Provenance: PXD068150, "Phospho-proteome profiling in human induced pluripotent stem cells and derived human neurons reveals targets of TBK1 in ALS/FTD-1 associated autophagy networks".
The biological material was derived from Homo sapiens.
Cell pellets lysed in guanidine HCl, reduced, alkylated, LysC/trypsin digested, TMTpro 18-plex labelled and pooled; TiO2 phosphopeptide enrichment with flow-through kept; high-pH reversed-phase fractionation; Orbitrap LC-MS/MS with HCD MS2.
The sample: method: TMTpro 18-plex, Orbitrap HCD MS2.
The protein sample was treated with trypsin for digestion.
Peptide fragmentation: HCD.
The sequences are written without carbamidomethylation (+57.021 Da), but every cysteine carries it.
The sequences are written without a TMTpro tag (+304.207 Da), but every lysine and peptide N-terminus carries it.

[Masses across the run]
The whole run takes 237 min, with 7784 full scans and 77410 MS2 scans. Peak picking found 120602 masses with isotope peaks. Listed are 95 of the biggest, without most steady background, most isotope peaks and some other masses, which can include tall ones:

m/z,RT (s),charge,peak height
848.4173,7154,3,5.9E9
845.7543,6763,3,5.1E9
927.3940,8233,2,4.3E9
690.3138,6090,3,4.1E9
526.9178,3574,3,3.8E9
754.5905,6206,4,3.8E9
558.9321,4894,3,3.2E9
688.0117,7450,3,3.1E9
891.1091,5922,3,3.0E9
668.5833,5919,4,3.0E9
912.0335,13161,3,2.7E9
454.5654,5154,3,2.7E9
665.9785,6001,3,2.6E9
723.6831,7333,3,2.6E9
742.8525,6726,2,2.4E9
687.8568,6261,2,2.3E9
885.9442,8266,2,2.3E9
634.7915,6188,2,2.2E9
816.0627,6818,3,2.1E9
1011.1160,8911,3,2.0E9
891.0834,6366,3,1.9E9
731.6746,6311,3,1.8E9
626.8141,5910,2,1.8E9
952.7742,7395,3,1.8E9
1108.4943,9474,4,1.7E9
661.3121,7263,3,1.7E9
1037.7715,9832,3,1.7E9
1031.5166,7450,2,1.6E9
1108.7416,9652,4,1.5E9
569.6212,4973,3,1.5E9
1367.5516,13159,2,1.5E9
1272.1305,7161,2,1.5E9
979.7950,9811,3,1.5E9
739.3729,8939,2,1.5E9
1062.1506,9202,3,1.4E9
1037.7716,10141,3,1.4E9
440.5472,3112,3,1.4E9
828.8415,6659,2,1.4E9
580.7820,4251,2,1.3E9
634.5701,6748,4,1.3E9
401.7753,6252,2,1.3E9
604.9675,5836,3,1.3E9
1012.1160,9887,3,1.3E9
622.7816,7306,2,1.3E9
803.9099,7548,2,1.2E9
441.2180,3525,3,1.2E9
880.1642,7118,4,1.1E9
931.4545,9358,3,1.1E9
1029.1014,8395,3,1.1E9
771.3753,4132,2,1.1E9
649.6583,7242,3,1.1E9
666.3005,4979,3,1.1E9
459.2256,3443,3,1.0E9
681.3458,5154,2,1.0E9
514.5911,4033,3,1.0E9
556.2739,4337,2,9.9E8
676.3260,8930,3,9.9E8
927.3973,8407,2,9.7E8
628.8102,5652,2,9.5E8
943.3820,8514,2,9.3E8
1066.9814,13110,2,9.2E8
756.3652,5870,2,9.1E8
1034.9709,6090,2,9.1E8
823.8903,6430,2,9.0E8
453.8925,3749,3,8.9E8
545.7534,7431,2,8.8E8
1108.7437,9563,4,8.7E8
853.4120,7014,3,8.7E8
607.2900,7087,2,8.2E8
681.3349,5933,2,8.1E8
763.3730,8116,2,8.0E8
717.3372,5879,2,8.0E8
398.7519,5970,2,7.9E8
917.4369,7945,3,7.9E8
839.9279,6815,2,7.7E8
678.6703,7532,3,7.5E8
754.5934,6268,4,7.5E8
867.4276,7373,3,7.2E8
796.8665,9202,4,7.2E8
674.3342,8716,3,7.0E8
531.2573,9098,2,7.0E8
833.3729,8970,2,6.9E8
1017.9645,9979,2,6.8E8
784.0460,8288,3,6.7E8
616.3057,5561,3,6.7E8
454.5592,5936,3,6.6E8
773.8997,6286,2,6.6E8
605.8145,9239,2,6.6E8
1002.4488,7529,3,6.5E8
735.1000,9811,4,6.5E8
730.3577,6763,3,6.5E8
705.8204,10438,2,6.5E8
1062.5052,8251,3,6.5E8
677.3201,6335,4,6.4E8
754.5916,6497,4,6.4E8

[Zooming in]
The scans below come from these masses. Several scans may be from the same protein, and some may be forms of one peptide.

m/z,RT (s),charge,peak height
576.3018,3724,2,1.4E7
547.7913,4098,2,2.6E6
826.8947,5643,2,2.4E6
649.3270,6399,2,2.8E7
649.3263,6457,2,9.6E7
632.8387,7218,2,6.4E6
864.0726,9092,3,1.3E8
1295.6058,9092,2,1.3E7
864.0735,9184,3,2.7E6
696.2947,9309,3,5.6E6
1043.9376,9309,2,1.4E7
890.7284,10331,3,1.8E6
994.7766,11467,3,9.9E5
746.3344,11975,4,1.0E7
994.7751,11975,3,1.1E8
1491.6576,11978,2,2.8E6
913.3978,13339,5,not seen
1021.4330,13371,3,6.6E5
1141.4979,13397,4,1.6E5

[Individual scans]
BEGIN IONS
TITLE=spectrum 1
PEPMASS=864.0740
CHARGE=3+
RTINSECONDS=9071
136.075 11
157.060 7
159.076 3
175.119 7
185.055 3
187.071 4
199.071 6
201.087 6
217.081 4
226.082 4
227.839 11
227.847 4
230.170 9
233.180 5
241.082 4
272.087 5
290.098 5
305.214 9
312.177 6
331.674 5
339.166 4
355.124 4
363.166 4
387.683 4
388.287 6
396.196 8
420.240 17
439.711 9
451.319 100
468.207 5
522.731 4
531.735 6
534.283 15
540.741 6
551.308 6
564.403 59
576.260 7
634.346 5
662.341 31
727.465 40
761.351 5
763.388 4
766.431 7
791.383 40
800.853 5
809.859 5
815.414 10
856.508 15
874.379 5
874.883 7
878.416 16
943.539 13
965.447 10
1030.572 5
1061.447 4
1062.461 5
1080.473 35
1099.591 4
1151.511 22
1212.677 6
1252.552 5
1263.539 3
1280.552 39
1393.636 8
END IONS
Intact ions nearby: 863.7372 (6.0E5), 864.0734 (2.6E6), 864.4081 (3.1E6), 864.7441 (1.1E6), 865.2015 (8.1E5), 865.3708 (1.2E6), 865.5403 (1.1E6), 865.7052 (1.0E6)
Peak assignments: 451.319 y1, 564.403 y2, 791.383 b4, 727.465 y3, 1280.552 b9, 1080.473 b7, 662.341 b3, 1151.511 b8, 420.240 b1, 878.416 b5, 534.283 b2, 856.508 y4, 943.539 y5, 136.075 imm Y, 965.447 b6, 305.214 tag ion, 1393.636 b10, 201.087 internal AE, 1212.677 y8-H3PO4, 199.071 internal ES-H2O, 634.346 a3, 1030.572 y6, 272.087 internal SSD-H2O, 290.098 internal SSD, 1252.552 a9, 1062.461 b7-H2O, 217.081 internal ES, 1099.591 y7-H3PO4, 187.071 internal DA, 763.388 a4, 159.076 internal DA-CO
Call: DNQESSDAELS(+79.97)SSEYIK
Reliability: fairly confident, 90%
Other candidates: DNQESSDAELSS(+79.97)SEYIK (doubtful, 5%)
Source protein: Chromosome alignment-maintaining phosphoprotein 1 (CHAMP1, Q96JM3)

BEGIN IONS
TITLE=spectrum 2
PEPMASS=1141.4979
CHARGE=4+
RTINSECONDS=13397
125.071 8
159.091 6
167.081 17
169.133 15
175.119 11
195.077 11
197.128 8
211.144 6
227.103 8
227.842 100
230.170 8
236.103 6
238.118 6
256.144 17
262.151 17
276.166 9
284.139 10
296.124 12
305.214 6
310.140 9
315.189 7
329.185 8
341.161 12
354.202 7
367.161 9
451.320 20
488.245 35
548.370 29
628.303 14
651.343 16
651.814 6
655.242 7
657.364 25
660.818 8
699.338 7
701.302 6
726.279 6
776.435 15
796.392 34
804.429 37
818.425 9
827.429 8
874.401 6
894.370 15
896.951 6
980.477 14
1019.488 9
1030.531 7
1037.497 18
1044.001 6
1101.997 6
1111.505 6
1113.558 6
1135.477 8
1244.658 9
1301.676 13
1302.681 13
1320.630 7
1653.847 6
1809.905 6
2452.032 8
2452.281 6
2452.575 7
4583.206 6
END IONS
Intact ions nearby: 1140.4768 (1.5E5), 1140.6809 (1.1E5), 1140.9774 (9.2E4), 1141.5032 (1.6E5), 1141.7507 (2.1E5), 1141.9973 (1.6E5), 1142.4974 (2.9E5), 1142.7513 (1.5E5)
Peak assignments: 804.429 b4, 488.245 y4, 796.392 y8-H3PO4, 657.364 b3, 1037.497 y11-H3PO4, 262.151 y2, 256.144 internal PW-CO, 651.343 b9^2, 169.133 internal PV-CO, 894.370 y8, 776.435 a4, 628.303 y6-H3PO4, 980.477 y10-H3PO4, 1302.681 b9+i, 1301.676 b9, 341.161 internal PWG, 175.119 y1, 284.139 internal PW, 1244.658 b8, 818.425 b13-H2O^2, 197.128 internal PV, 827.429 b13^2, 1135.477 y11, 227.103 internal PE, 329.185 b3^2, 660.818 y13-H3PO4^2, 655.242 y5, 699.338 y7-H3PO4, 1030.531 b6, 1320.630 y13-H3PO4, 159.091 imm W, 1101.997 b18-H3PO4^2, 305.214 tag ion, 1113.558 b7-H2O, 1653.847 b13, 726.279 y6, 1809.905 b15-H3PO4
Call: QSHFPETLGPPSASS(+79.97)PES(+79.97)PVLAAS(+79.97)PEPWGPSPAAS(+79.97)PESR
Reliability: leaning, 65%
Other candidates: QSHFPETLGPPSAS(+79.97)SPES(+79.97)PVLAAS(+79.97)PEPWGPSPAAS(+79.97)PESR (doubtful, 15%)
Source protein: Chromosome alignment-maintaining phosphoprotein 1 (CHAMP1, Q96JM3)

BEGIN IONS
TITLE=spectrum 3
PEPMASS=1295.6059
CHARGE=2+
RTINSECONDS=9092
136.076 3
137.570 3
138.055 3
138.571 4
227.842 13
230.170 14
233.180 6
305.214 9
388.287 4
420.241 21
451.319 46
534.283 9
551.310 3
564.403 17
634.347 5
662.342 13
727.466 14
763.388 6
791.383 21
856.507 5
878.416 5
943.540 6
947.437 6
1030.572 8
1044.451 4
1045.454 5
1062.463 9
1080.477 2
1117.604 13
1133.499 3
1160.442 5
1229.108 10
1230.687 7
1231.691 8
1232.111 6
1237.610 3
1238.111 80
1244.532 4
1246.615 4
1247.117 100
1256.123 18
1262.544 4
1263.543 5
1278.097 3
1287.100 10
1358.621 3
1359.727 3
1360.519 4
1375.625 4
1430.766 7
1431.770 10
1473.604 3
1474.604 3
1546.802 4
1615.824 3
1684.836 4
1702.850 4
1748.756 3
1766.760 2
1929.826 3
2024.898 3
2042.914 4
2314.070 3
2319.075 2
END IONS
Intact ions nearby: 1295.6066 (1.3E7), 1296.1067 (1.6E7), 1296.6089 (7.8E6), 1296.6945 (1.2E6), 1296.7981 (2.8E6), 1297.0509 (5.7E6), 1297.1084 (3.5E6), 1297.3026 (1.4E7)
Same neutral mass as scan 1, in a different charge state and at about the same time. A modification may sit on another residue here, which would move the fragments between the two sites. Recurring here: scan 1's b4, b5, y1, y2, y3, y4, y5 and y6.
Peak assignments: 451.319 y1, 791.383 b4, 420.241 b1, 564.403 y2, 727.466 y3, 662.342 b3, 1117.604 y7, 1431.770 y10+i, 1287.100 precursor-NH3^2, 305.214 tag ion, 534.283 b2, 1062.463 b7-H3PO4, 1030.572 y6, 1231.691 y8+i, 1430.766 y10, 1230.687 y8, 943.540 y5, 947.437 b6-H3PO4, 763.388 a4, 856.507 y4, 878.416 b5, 634.347 a3, 1263.543 b9-H3PO4+i, 1160.442 b7, 1360.519 b9, 1262.544 b9-H3PO4, 1246.615 precursor-H3PO4^2, 1375.625 b10-H3PO4, 1474.604 b10+i, 1473.604 b10, 1359.727 y9, 1133.499 b8-H3PO4, 136.076 imm Y
Call: DNQESS(+79.97)DAELSSSEYIK
Reliability: fairly confident, 95%
Source protein: Chromosome alignment-maintaining phosphoprotein 1 (CHAMP1, Q96JM3)

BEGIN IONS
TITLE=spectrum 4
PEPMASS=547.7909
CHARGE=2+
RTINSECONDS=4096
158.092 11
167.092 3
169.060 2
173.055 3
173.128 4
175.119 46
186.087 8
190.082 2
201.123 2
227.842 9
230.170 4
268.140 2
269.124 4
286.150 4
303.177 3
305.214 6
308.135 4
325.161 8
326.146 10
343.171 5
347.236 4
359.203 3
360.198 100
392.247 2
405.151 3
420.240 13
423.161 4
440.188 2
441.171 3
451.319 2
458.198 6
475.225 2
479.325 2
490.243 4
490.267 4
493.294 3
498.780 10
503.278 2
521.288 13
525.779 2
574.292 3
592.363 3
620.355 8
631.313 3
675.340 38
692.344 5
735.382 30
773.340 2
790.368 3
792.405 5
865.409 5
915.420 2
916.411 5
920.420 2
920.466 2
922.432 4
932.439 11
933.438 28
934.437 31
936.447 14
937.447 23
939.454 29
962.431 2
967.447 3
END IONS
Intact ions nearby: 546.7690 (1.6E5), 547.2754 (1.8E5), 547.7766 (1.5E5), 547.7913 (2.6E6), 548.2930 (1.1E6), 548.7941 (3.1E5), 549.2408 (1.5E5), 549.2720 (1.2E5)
Peak assignments: 360.198 y3, 175.119 y1, 675.340 y6, 735.382 b4, 521.288 b2, 420.240 b1, 158.092 y1-NH3, 186.087 internal GQ, 620.355 b3, 305.214 tag ion, 458.198 y4-NH3, 343.171 y3-NH3, 792.405 b5, 286.150 y2-NH3, 173.128 internal TV-CO, 592.363 a3, 493.294 a2, 574.292 y5, 173.055 internal DG, 303.177 y2, 475.225 y4, 920.466 b6, 201.123 internal TV, 392.247 a1, 503.278 b2-H2O
Call: DTVDGQR
Reliability: confident, 99%
Source protein: GRIP1-associated protein 1 (GRIPAP1, Q4V328)

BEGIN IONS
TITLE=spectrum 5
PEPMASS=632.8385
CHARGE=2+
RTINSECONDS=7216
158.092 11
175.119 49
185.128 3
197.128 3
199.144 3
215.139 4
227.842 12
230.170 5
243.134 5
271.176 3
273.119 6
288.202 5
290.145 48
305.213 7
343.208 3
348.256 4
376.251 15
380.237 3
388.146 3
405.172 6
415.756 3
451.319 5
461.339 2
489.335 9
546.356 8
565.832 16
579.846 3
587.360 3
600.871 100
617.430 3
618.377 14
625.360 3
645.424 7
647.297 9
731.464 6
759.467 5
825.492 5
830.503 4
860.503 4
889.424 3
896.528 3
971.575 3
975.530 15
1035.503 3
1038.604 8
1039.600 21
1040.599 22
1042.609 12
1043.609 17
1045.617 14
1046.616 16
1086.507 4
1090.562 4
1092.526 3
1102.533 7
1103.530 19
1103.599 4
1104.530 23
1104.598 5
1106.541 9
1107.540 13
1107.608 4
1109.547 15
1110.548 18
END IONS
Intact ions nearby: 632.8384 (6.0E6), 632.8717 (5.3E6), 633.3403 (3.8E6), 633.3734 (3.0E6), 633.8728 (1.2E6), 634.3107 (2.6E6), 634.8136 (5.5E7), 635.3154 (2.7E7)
Peak assignments: 175.119 y1, 290.145 y2, 975.530 b6, 376.251 b1, 618.377 b3, 158.092 y1-NH3, 647.297 y5, 489.335 b2, 305.213 tag ion, 405.172 y3, 273.119 y2-NH3, 731.464 b4, 348.256 a1, 860.503 b5, 1090.562 b7, 889.424 y7, 388.146 y3-NH3, 461.339 a2
Call: ALELEN(+0.98)DR
Reliability: confident, 99%
Source protein: Lamin-B2 (LMNB2, Q03252)

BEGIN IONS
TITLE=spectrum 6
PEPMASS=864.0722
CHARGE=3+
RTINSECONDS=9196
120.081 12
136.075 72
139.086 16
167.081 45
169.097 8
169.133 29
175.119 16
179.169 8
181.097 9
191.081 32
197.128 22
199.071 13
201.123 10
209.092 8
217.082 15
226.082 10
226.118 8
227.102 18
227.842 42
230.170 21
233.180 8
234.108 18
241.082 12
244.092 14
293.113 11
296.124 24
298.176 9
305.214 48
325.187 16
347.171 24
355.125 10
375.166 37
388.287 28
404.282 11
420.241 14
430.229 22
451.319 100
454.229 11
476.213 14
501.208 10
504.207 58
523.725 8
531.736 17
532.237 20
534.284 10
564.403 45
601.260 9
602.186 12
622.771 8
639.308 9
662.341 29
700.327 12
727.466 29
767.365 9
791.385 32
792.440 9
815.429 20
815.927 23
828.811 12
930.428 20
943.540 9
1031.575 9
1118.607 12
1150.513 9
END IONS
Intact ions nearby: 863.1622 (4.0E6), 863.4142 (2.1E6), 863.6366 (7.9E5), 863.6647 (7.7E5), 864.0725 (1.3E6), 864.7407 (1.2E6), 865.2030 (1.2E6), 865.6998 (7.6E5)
Same neutral mass as scan 3, in a different charge state, but 2 min later. A modification may sit on another residue here, which would move the fragments between the two sites. The peaks in common include that scan's b1, b2, b3, b4, y1, y2, y3 and y5.
Peak assignments: 451.319 y1, 136.075 imm Y, 305.214 tag ion, 564.403 y2, 791.385 b4, 662.341 b3, 727.466 y3, 420.241 b1, 534.284 b2, 943.540 y5
Call: DNQES(+79.97)SDAELSSSEYIK
Reliability: tentative, 55%
Other candidates: DNQESS(+79.97)DAELSSSEYIK (tentative, 40%)
Source protein: Chromosome alignment-maintaining phosphoprotein 1 (CHAMP1, Q96JM3)

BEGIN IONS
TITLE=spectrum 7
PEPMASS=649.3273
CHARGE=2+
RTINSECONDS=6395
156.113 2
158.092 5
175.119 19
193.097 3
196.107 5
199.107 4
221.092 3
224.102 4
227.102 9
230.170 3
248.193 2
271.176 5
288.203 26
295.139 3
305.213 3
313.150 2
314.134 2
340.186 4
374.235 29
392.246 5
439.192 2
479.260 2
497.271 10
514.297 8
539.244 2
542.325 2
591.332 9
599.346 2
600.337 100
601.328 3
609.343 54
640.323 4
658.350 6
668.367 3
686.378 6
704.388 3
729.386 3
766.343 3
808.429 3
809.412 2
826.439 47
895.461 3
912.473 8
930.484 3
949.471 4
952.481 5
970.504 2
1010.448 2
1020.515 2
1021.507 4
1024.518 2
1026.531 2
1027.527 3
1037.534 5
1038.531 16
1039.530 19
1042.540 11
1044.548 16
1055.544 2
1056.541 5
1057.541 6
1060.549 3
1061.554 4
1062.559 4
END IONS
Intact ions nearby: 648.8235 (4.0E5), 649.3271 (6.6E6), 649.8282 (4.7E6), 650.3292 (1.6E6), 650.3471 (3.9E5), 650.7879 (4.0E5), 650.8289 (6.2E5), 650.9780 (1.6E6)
Peak assignments: 600.337 precursor-H3PO4^2, 826.439 y8, 288.203 y2, 175.119 y1, 497.271 y4-NH3, 227.102 internal PE, 912.473 b7-H3PO4, 514.297 y4, 658.350 y6, 686.378 b5-H3PO4, 158.092 y1-NH3, 271.176 y2-NH3, 199.107 internal PE-CO, 640.323 precursor-H2O^2, 340.186 internal PEL, 808.429 y8-H2O, 305.213 tag ion, 729.386 y7, 766.343 b5-H2O, 601.328 y5, 313.150 internal PAGS, 809.412 y8-NH3, 599.346 b4-H3PO4, 542.325 b3-H3PO4, 1010.448 b7, 314.134 internal SPE, 539.244 internal PAGSPE
Call: S(+79.97)PAGSPELR
Reliability: confident, 99%
Source protein: Chromosome alignment-maintaining phosphoprotein 1 (CHAMP1, Q96JM3)

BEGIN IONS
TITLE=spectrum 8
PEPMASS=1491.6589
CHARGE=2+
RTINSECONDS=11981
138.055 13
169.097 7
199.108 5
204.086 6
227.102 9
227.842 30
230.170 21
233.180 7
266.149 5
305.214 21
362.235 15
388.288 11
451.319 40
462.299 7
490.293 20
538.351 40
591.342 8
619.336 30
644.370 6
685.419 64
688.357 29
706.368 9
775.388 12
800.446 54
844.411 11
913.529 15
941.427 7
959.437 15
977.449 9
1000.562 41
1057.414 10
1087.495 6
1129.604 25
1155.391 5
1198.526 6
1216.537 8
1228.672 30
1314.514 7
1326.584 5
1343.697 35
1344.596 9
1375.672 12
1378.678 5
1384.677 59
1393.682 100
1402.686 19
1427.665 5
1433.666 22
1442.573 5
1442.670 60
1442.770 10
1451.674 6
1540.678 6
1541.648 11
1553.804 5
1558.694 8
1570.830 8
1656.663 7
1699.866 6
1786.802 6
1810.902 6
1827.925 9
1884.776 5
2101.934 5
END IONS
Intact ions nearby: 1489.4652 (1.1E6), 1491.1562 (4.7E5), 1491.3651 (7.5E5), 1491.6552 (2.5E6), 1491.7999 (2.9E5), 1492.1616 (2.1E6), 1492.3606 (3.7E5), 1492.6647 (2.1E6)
Peak assignments: 685.419 y3, 1442.670 precursor-H3PO4^2, 800.446 y4, 1000.562 y6, 538.351 y2, 451.319 y1, 1343.697 y9, 1228.672 y8, 619.336 b3, 688.357 b4-H2O, 1129.604 y7, 305.214 tag ion, 490.293 b2, 362.235 b1, 913.529 y5, 775.388 b5-H3PO4, 1541.648 b11-H3PO4, 1442.770 y10, 1057.414 b7-H3PO4, 1827.925 y13, 706.368 b4, 591.342 a3, 1570.830 y11, 1656.663 b12-H3PO4, 462.299 a2, 1314.514 b9-H3PO4, 1810.902 y13-NH3, 1699.866 y12, 1155.391 b7, 1442.573 b10-H3PO4, 1884.776 b14-H3PO4, 1553.804 y11-NH3
Call: GQESS(+79.97)S(+79.97)DQEQVDVESIDFSK
Reliability: fairly confident, 90%
Other candidates: GQES(+79.97)SS(+79.97)DQEQVDVESIDFSK (doubtful, 5%)
Source protein: Chromosome alignment-maintaining phosphoprotein 1 (CHAMP1, Q96JM3)

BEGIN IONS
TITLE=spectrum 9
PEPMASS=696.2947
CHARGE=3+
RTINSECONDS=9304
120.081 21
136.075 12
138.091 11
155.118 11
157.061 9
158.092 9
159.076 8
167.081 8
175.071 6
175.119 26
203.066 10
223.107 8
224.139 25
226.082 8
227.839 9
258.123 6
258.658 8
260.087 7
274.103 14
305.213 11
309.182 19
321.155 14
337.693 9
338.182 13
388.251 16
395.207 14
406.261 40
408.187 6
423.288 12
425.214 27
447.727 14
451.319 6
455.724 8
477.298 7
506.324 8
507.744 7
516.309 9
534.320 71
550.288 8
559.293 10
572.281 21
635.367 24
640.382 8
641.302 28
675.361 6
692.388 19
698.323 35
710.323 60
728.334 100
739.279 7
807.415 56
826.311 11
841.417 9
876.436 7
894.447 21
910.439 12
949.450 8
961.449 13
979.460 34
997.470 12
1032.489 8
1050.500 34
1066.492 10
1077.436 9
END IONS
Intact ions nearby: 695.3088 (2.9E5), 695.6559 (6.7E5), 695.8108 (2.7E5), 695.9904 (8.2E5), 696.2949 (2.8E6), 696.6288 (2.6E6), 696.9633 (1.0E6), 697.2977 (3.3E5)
Peak assignments: 728.334 y6-H3PO4, 534.320 b2, 807.415 b5, 406.261 b1, 1050.500 b8-H3PO4, 641.302 y5-H3PO4, 425.214 y3, 175.119 y1, 635.367 b3, 894.447 b6, 120.081 imm F, 572.281 y4, 692.388 b4, 274.103 internal TGD, 321.155 y2-NH3, 338.182 y2, 136.075 imm Y, 826.311 y6, 305.213 tag ion, 203.066 internal DS, 157.061 internal SS-H2O, 158.092 y1-NH3, 841.417 y7-H3PO4, 516.309 b2-H2O, 506.324 a2, 159.076 internal TG, 876.436 b6-H2O, 739.279 y5, 260.087 internal GDS, 175.071 internal SS, 408.187 y3-NH3, 675.361 b4-NH3
Call: TQTGDSSS(+79.97)ISS(+79.97)FSYR
Reliability: leaning, 70%
Other candidates: TQTGDSS(+79.97)SISS(+79.97)FSYR (doubtful, 25%)
Source protein: GRIP1-associated protein 1 (GRIPAP1, Q4V328)

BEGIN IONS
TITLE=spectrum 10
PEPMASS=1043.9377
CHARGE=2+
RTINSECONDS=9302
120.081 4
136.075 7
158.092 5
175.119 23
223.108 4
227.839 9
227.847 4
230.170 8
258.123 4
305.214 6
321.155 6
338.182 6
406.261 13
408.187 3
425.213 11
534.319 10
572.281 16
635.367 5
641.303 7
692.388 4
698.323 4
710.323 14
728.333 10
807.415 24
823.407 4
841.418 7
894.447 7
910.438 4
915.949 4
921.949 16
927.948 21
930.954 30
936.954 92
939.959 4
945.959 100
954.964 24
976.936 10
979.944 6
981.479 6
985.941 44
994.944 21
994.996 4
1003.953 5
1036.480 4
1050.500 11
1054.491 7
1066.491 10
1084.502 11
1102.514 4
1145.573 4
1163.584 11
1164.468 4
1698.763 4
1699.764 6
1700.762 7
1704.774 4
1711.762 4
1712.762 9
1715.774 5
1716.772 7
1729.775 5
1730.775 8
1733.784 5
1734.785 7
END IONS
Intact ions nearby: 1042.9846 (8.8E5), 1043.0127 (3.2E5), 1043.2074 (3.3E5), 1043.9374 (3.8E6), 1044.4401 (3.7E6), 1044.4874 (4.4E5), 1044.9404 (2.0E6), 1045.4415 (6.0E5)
Peak assignments: 807.415 b5, 175.119 y1, 994.944 precursor-H3PO4^2, 572.281 y4, 406.261 b1, 1050.500 b8-H3PO4, 425.213 y3, 1163.584 b9-H3PO4, 728.333 y6-H3PO4, 534.319 b2, 641.303 y5-H3PO4, 841.418 y7-H3PO4, 894.447 b6, 136.075 imm Y, 305.214 tag ion, 338.182 y2, 321.155 y2-NH3, 981.479 b7, 158.092 y1-NH3, 635.367 b3, 692.388 b4, 120.081 imm F, 408.187 y3-NH3
Call: TQTGDSSS(+79.97)ISS(+79.97)FSYR
Reliability: leaning, 65%
Other candidates: TQTGDSSS(+79.97)IS(+79.97)SFSYR (doubtful, 30%)
Source protein: GRIP1-associated protein 1 (GRIPAP1, Q4V328)

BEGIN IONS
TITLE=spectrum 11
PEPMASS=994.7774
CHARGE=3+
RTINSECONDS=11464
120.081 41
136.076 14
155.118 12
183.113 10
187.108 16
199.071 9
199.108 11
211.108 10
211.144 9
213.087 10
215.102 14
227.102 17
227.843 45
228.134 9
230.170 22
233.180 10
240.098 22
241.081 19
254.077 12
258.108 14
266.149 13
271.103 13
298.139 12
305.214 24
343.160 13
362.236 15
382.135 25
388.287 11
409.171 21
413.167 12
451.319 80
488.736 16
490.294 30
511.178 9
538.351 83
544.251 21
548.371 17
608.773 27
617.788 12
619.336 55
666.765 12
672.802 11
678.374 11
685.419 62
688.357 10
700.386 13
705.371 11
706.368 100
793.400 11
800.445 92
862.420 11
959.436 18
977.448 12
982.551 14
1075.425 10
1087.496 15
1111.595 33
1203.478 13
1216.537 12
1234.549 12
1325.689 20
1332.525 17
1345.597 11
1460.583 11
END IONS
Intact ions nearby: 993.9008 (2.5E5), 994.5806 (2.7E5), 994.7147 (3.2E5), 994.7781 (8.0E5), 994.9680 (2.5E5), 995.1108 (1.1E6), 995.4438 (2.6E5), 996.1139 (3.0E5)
The same neutral mass as scan 8, in a different charge state, but 9 min earlier. A modification may sit on another residue here, which would move the fragments between the two sites. The peaks in common include scan 8's b1, b2, b3, b4, y1, y2, y3 and y4.
Peak assignments: 706.368 b4, 800.445 y4, 538.351 y2, 451.319 y1, 685.419 y3, 619.336 b3, 120.081 imm F, 1111.595 y7-H3PO4, 490.294 b2, 305.214 tag ion, 240.098 internal QE-H2O, 1325.689 y9-H3PO4, 1332.525 b9, 187.108 internal VD-CO, 362.236 b1, 258.108 internal QE, 982.551 y6-H3PO4, 215.102 internal VD, 343.160 internal QVD, 1203.478 b8, 977.448 b7-H3PO4, 1234.549 b9-H3PO4, 793.400 b5, 1460.583 b10, 862.420 b6-H3PO4, 678.374 a4, 1075.425 b7, 688.357 b4-H2O, 228.134 internal QV
Call: GQESSS(+79.97)DQEQVDVES(+79.97)IDFSK
Reliability: fairly confident, 95%
Source protein: Chromosome alignment-maintaining phosphoprotein 1 (CHAMP1, Q96JM3)

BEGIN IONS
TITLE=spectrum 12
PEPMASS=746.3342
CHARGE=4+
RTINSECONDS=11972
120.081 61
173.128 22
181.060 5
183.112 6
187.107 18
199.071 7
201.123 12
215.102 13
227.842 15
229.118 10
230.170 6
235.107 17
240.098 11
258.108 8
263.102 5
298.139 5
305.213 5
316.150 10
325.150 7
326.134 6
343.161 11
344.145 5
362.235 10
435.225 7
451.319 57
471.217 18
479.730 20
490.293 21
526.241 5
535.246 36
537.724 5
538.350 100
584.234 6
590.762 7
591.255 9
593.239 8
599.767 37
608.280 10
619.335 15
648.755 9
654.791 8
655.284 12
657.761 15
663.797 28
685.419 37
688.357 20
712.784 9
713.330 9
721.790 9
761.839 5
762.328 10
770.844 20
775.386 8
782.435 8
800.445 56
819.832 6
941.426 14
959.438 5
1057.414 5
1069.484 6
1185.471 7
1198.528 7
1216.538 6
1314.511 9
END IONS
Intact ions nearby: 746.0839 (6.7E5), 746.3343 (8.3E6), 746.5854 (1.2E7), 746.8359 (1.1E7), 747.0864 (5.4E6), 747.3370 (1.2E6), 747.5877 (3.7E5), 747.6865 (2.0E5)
The same neutral mass as scan 11, in a different charge state, but 8 min later. A modification may sit on another residue here, which would move the fragments between the two sites. The peaks in common include scan 11's b1, b2, b3, y1, y2, y3 and y4.
Peak assignments: 538.350 y2, 120.081 imm F, 451.319 y1, 800.445 y4, 685.419 y3, 173.128 internal SI-CO, 490.293 b2, 688.357 b4-H3PO4, 187.107 internal VD-CO, 235.107 internal FS, 619.335 b3, 215.102 internal VD, 201.123 internal SI, 240.098 internal QE-H2O, 343.161 internal QVD, 316.150 internal VES, 229.118 internal VE, 362.235 b1, 1314.511 b9-H3PO4, 258.108 internal QE, 775.386 b5-H3PO4, 782.435 y4-H2O, 1185.471 b8-H3PO4, 183.112 internal SI-H2O, 326.134 internal DVE-H2O, 305.213 tag ion, 344.145 internal DVE, 298.139 internal VES-H2O, 1057.414 b7-H3PO4, 263.102 internal DF
Call: GQES(+79.97)SS(+79.97)DQEQVDVESIDFSK
Reliability: leaning, 65%
Other candidates: GQESS(+79.97)S(+79.97)DQEQVDVESIDFSK (doubtful, 25%); GQES(+79.97)S(+79.97)SDQEQVDVESIDFSK (doubtful, 5%)
Source protein: Chromosome alignment-maintaining phosphoprotein 1 (CHAMP1, Q96JM3)

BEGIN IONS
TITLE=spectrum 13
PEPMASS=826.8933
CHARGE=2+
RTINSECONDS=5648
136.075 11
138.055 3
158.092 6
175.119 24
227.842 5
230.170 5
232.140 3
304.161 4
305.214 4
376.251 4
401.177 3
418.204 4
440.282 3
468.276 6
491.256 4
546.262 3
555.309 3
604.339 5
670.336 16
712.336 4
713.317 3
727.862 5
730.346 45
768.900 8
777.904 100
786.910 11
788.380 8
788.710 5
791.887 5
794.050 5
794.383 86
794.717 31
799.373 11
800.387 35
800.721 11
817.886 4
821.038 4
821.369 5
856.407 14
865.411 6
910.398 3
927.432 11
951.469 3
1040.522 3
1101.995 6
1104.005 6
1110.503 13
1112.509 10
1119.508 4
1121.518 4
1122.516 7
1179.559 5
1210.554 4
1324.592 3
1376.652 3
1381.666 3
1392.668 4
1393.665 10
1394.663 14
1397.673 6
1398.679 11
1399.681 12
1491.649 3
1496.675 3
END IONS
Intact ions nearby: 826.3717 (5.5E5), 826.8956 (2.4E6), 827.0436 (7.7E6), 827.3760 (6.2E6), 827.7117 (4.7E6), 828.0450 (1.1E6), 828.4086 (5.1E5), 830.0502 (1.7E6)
Peak assignments: 777.904 precursor-H3PO4^2, 175.119 y1, 158.092 y1-NH3, 1179.559 y13-H3PO4, 604.339 y6, 376.251 b1, 817.886 precursor-H2O^2, 305.214 tag ion, 491.256 y5, 713.317 b4-H2O, 951.469 b8-H3PO4, 232.140 y2
Call: ATS(+79.97)SSSGSLSATGR
Reliability: doubtful, 35%
Other candidates: ATSS(+79.97)SSGSLSATGR (doubtful, 25%); AT(+79.97)SSSSGSLSATGR (doubtful, 15%); ATSSS(+79.97)SGSLSATGR (doubtful, 5%)
Source protein: Lamin-B2 (LMNB2, Q03252), if the peptide is right

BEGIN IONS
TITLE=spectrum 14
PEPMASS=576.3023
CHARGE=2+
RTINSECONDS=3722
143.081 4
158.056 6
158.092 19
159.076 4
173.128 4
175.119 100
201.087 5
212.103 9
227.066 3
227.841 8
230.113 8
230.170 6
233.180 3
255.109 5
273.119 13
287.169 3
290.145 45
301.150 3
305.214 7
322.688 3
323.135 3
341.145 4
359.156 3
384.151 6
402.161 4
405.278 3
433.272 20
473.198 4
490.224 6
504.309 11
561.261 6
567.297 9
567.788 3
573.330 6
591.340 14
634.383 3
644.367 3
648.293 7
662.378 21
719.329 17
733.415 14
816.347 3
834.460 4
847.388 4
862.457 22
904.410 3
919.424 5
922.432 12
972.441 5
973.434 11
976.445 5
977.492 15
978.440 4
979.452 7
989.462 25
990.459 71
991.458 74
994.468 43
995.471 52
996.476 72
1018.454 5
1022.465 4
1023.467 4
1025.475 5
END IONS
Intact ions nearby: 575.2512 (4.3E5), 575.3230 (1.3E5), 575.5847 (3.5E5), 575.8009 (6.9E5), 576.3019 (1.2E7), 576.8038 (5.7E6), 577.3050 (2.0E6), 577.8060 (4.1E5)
Peak assignments: 175.119 y1, 290.145 y2, 862.457 b6, 662.378 b4, 433.272 b1, 158.092 y1-NH3, 719.329 y7, 977.492 b7, 591.340 b3, 733.415 b5, 273.119 y2-NH3, 504.309 b2, 567.297 precursor-H2O^2, 212.103 internal ASA-H2O, 230.113 internal ASA, 305.214 tag ion, 648.293 y6, 561.261 y5, 490.224 y4, 573.330 b3-H2O, 201.087 internal AE, 143.081 internal AA, 834.460 a6, 159.076 internal AS, 473.198 y4-NH3, 402.161 y3-NH3, 644.367 b4-H2O, 405.278 a1, 567.788 precursor-NH3^2, 634.383 a4, 359.156 internal SAAE, 301.150 internal ASAA
Call: QASAAEDR
Reliability: confident, 99%
Source protein: Lamin-B2 (LMNB2, Q03252)

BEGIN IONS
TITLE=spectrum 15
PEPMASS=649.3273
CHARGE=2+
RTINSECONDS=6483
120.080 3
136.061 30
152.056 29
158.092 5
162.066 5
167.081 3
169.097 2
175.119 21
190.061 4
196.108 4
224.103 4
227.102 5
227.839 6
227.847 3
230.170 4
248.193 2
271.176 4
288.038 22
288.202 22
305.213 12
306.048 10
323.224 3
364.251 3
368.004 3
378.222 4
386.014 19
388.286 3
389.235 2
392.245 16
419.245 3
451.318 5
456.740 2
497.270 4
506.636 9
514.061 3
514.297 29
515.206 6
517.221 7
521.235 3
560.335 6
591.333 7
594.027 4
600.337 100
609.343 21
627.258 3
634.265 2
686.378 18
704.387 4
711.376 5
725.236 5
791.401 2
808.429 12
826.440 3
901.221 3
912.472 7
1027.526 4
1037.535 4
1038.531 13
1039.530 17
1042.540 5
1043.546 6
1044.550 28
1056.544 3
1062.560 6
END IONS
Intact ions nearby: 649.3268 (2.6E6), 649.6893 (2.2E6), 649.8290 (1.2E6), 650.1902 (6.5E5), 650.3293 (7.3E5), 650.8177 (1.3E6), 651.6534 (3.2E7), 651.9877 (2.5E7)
The same precursor as scan 7. A modification may sit on another residue here, which would move the fragments between the two sites. The peaks in common include that scan's y1, y2 and y4.
Peak assignments: 600.337 precursor-H3PO4^2, 514.297 y4, 288.202 y2, 175.119 y1, 686.378 b5-H3PO4, 392.245 b1, 305.213 tag ion, 808.429 y8-H3PO4, 912.472 b7-H3PO4, 560.335 b3, 227.102 internal PE, 711.376 y7-H3PO4, 158.092 y1-NH3, 497.270 y4-NH3, 271.176 y2-NH3, 364.251 a1, 169.097 internal PA
Call: SPAGS(+79.97)PELR
Reliability: confident, 99%
Source protein: Chromosome alignment-maintaining phosphoprotein 1 (CHAMP1, Q96JM3)

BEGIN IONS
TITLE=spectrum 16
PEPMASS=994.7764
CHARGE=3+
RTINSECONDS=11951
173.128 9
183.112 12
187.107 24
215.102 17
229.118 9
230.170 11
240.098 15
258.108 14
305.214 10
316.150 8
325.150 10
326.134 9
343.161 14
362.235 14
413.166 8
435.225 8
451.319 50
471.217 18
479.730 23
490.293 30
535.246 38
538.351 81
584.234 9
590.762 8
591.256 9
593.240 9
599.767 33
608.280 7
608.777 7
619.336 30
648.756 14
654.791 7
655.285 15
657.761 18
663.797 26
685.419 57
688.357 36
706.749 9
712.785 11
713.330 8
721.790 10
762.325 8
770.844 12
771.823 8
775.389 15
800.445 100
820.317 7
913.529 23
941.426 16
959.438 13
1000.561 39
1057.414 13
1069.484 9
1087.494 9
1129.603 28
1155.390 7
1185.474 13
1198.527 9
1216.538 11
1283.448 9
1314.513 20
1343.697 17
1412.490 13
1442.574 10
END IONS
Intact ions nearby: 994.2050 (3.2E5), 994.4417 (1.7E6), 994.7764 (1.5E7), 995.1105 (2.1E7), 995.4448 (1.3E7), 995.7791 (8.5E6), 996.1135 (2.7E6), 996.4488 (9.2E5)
The same precursor as scan 11, but 8 min later. A modification may sit on another residue here, which would move the fragments between the two sites. The peaks in common include scan 11's b1, b2, b3, y1, y2, y3 and y4.
Peak assignments: 800.445 y4, 538.351 y2, 685.419 y3, 451.319 y1, 1000.561 y6, 688.357 b4-H3PO4, 619.336 b3, 490.293 b2, 1129.603 y7, 187.107 internal VD-CO, 913.529 y5, 1314.513 b9-H3PO4, 215.102 internal VD, 1343.697 y9, 240.098 internal QE-H2O, 775.389 b5-H3PO4, 343.161 internal QVD, 258.108 internal QE, 362.235 b1, 1412.490 b9, 1057.414 b7-H3PO4, 1185.474 b8-H3PO4, 305.214 tag ion, 1442.574 b10-H3PO4, 1283.448 b8, 229.118 internal VE, 316.150 internal VES, 1155.390 b7
Call: GQES(+79.97)SS(+79.97)DQEQVDVESIDFSK
Reliability: leaning, 65%
Other candidates: GQESS(+79.97)S(+79.97)DQEQVDVESIDFSK (doubtful, 30%)
Source protein: Chromosome alignment-maintaining phosphoprotein 1 (CHAMP1, Q96JM3)

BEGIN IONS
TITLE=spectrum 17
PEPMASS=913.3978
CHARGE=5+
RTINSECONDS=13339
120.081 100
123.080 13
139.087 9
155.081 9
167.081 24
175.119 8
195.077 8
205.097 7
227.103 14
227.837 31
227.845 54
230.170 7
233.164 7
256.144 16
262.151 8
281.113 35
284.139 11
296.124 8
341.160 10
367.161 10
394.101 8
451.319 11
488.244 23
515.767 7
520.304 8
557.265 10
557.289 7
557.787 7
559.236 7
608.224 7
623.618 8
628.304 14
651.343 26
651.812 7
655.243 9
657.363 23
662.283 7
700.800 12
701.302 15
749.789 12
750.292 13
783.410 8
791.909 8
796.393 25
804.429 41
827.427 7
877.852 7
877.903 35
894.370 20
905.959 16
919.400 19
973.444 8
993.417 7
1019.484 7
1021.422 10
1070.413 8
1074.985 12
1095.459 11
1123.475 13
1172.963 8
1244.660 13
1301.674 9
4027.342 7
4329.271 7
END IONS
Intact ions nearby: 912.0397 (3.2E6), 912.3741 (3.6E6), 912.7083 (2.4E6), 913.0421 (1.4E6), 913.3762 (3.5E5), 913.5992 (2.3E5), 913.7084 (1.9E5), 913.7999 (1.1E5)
Peak assignments: 120.081 imm F, 804.429 b4, 651.343 b9^2, 796.393 y8-H3PO4, 488.244 y4, 657.363 b3, 894.370 y8, 256.144 internal PW-CO, 701.302 y13-H3PO4^2+i, 227.103 internal PE, 628.304 y6-H3PO4, 1244.660 b8, 750.292 y13^2+i, 749.789 y13^2, 700.800 y13-H3PO4^2, 284.139 internal PW, 341.160 internal PWG, 557.265 y5-H3PO4, 155.081 internal GP, 655.243 y5, 1301.674 b9, 394.101 internal PES(+79.97), 262.151 y2, 520.304 b2, 175.119 y1, 791.909 b12^2, 515.767 b6^2, 557.787 b7-H2O^2+i, 827.427 b13^2, 559.236 y11-H3PO4^2, 557.289 b7-H2O^2, 608.224 y11^2
Call: QSHFPETLGPPSASSPES(+79.97)PVLAAS(+79.97)PEPWGPS(+79.97)PAAS(+79.97)PESR
Reliability: doubtful, 25%
Other candidates: QSHFPETLGPPSASS(+79.97)PES(+79.97)PVLAASPEPWGPS(+79.97)PAAS(+79.97)PESR (doubtful, 25%); QSHFPETLGPPSASS(+79.97)PESPVLAAS(+79.97)PEPWGPS(+79.97)PAAS(+79.97)PESR (doubtful, 20%); QSHFPETLGPPSAS(+79.97)SPES(+79.97)PVLAASPEPWGPS(+79.97)PAAS(+79.97)PESR (doubtful, 5%)
Source protein: Chromosome alignment-maintaining phosphoprotein 1 (CHAMP1, Q96JM3), if the peptide is right

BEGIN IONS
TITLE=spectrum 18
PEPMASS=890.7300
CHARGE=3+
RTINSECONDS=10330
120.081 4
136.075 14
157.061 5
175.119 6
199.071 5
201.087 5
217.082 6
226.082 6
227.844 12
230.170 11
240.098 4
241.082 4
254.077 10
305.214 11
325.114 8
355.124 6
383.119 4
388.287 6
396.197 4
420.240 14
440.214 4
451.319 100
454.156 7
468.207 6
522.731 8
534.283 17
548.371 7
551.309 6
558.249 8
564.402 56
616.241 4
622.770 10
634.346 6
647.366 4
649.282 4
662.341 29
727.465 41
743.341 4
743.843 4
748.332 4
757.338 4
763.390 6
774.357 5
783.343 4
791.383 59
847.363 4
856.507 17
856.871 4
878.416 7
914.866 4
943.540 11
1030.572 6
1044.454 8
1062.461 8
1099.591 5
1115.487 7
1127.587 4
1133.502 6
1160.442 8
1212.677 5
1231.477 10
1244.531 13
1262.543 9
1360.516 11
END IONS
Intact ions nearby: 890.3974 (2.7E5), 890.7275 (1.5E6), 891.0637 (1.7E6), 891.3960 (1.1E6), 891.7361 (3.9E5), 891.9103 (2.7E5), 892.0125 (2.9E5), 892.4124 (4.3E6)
Relative to scan 1, this peptide measures about 79.97 Da heavier. Recurring here: that scan's b4, b5, y1, y2, y3, y4, y5 and y6. Shifted by that mass: scan 1's b7 to 1160.442, b8 to 1231.477, b9 to 1360.516.
Peak assignments: 451.319 y1, 791.383 b4, 564.402 y2, 727.465 y3, 662.341 b3, 856.507 y4, 534.283 b2, 136.075 imm Y, 420.240 b1, 943.540 y5, 1360.516 b9, 305.214 tag ion, 1231.477 b8, 1262.543 b9-H3PO4, 1062.461 b7-H3PO4, 1160.442 b7, 878.416 b5, 1133.502 b8-H3PO4, 763.390 a4, 634.346 a3, 1030.572 y6, 217.082 internal ES, 199.071 internal ES-H2O, 201.087 internal AE, 774.357 b4-NH3, 1099.591 y7-H3PO4, 1212.677 y8-H3PO4
Call: DNQESS(+79.97)DAELS(+79.97)SSEYIK
Reliability: fairly confident, 90%
Source protein: Chromosome alignment-maintaining phosphoprotein 1 (CHAMP1, Q96JM3)

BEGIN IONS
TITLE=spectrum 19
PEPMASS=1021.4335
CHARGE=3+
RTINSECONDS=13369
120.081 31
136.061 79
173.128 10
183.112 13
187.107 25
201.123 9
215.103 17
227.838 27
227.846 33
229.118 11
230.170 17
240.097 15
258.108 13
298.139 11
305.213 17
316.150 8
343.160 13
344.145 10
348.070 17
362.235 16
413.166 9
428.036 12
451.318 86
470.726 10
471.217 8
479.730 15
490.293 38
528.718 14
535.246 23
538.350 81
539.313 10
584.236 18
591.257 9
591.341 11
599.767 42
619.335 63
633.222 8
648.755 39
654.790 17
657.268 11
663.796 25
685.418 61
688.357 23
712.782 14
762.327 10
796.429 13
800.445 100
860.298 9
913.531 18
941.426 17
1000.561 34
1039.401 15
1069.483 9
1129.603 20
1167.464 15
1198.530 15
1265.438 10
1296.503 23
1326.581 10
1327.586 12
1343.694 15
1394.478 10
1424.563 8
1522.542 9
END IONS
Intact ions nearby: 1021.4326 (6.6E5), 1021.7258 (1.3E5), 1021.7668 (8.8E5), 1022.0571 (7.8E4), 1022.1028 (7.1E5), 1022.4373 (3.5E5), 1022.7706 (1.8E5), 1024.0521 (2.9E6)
Compared with scan 11, this peptide measures about 79.97 Da heavier. The peaks in common include that scan's b1, b2, b3, y1, y2, y3 and y4.
Peak assignments: 800.445 y4, 451.318 y1, 538.350 y2, 619.335 b3, 685.418 y3, 490.293 b2, 1000.561 y6, 120.081 imm F, 187.107 internal VD-CO, 688.357 b4-H3PO4, 1129.603 y7, 913.531 y5, 215.103 internal VD, 305.213 tag ion, 362.235 b1, 240.097 internal QE-H2O, 1343.694 y9, 258.108 internal QE, 183.112 internal SI-H2O, 343.160 internal QVD, 591.341 a3, 229.118 internal VE, 298.139 internal VES-H2O, 1394.478 b9-H3PO4, 1265.438 b8-H3PO4, 173.128 internal SI-CO, 344.145 internal DVE, 1522.542 b10-H3PO4, 201.123 internal SI, 316.150 internal VES
Call: GQES(+79.97)S(+79.97)S(+79.97)DQEQVDVESIDFSK
Reliability: fairly confident, 95%
Source protein: Chromosome alignment-maintaining phosphoprotein 1 (CHAMP1, Q96JM3)

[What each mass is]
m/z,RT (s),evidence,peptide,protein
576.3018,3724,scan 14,QASAAEDR,LMNB2
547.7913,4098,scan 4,DTVDGQR,GRIPAP1
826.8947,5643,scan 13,ATS(+79.97)SSSGSLSATGR (only a guess),"LMNB2, if the peptide is right"
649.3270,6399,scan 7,S(+79.97)PAGSPELR,CHAMP1
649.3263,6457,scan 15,SPAGS(+79.97)PELR,CHAMP1
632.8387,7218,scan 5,ALELEN(+0.98)DR,LMNB2
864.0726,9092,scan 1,DNQESSDAELS(+79.97)SSEYIK (site uncertain),CHAMP1
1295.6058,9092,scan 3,DNQESS(+79.97)DAELSSSEYIK,CHAMP1
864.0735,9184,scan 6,DNQES(+79.97)SDAELSSSEYIK (site uncertain),CHAMP1
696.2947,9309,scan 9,TQTGDSSS(+79.97)ISS(+79.97)FSYR (site uncertain),GRIPAP1
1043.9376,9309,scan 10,TQTGDSSS(+79.97)ISS(+79.97)FSYR (site uncertain),GRIPAP1
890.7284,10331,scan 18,DNQESS(+79.97)DAELS(+79.97)SSEYIK,CHAMP1
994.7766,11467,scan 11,GQESSS(+79.97)DQEQVDVES(+79.97)IDFSK,CHAMP1
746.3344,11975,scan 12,GQES(+79.97)SS(+79.97)DQEQVDVESIDFSK (site uncertain),CHAMP1
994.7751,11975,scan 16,GQES(+79.97)SS(+79.97)DQEQVDVESIDFSK (site uncertain),CHAMP1
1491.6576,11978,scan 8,GQESS(+79.97)S(+79.97)DQEQVDVESIDFSK (site uncertain),CHAMP1
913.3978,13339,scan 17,QSHFPETLGPPSASSPES(+79.97)PVLAAS(+79.97)PEPWGPS(+79.97)PAAS(+79.97)PESR (only a guess),"CHAMP1, if the peptide is right"
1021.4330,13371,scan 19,GQES(+79.97)S(+79.97)S(+79.97)DQEQVDVESIDFSK,CHAMP1
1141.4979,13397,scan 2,QSHFPETLGPPSASS(+79.97)PES(+79.97)PVLAAS(+79.97)PEPWGPSPAAS(+79.97)PESR (site uncertain),CHAMP1

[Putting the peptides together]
- Scans 1, 2, 3, 6, 7, 8, 11, 12, 15, 16, 18 and 19: 4 peptides of Chromosome alignment-maintaining phosphoprotein 1 (CHAMP1, Q96JM3). These scans cover residues 230-268, 432-440, 622-638 and 648-667 of its 812 residues. Scan 17 may belong here too.
- Scans 4, 9 and 10: 2 peptides of GRIP1-associated protein 1 (GRIPAP1, Q4V328). These scans cover residues 595-601 and 659-673 of its 841 residues.
- Scans 5 and 14: 2 peptides of Lamin-B2 (LMNB2, Q03252). These scans cover residues 66-73 and 327-334 of its 620 residues. Scan 13 may belong here too.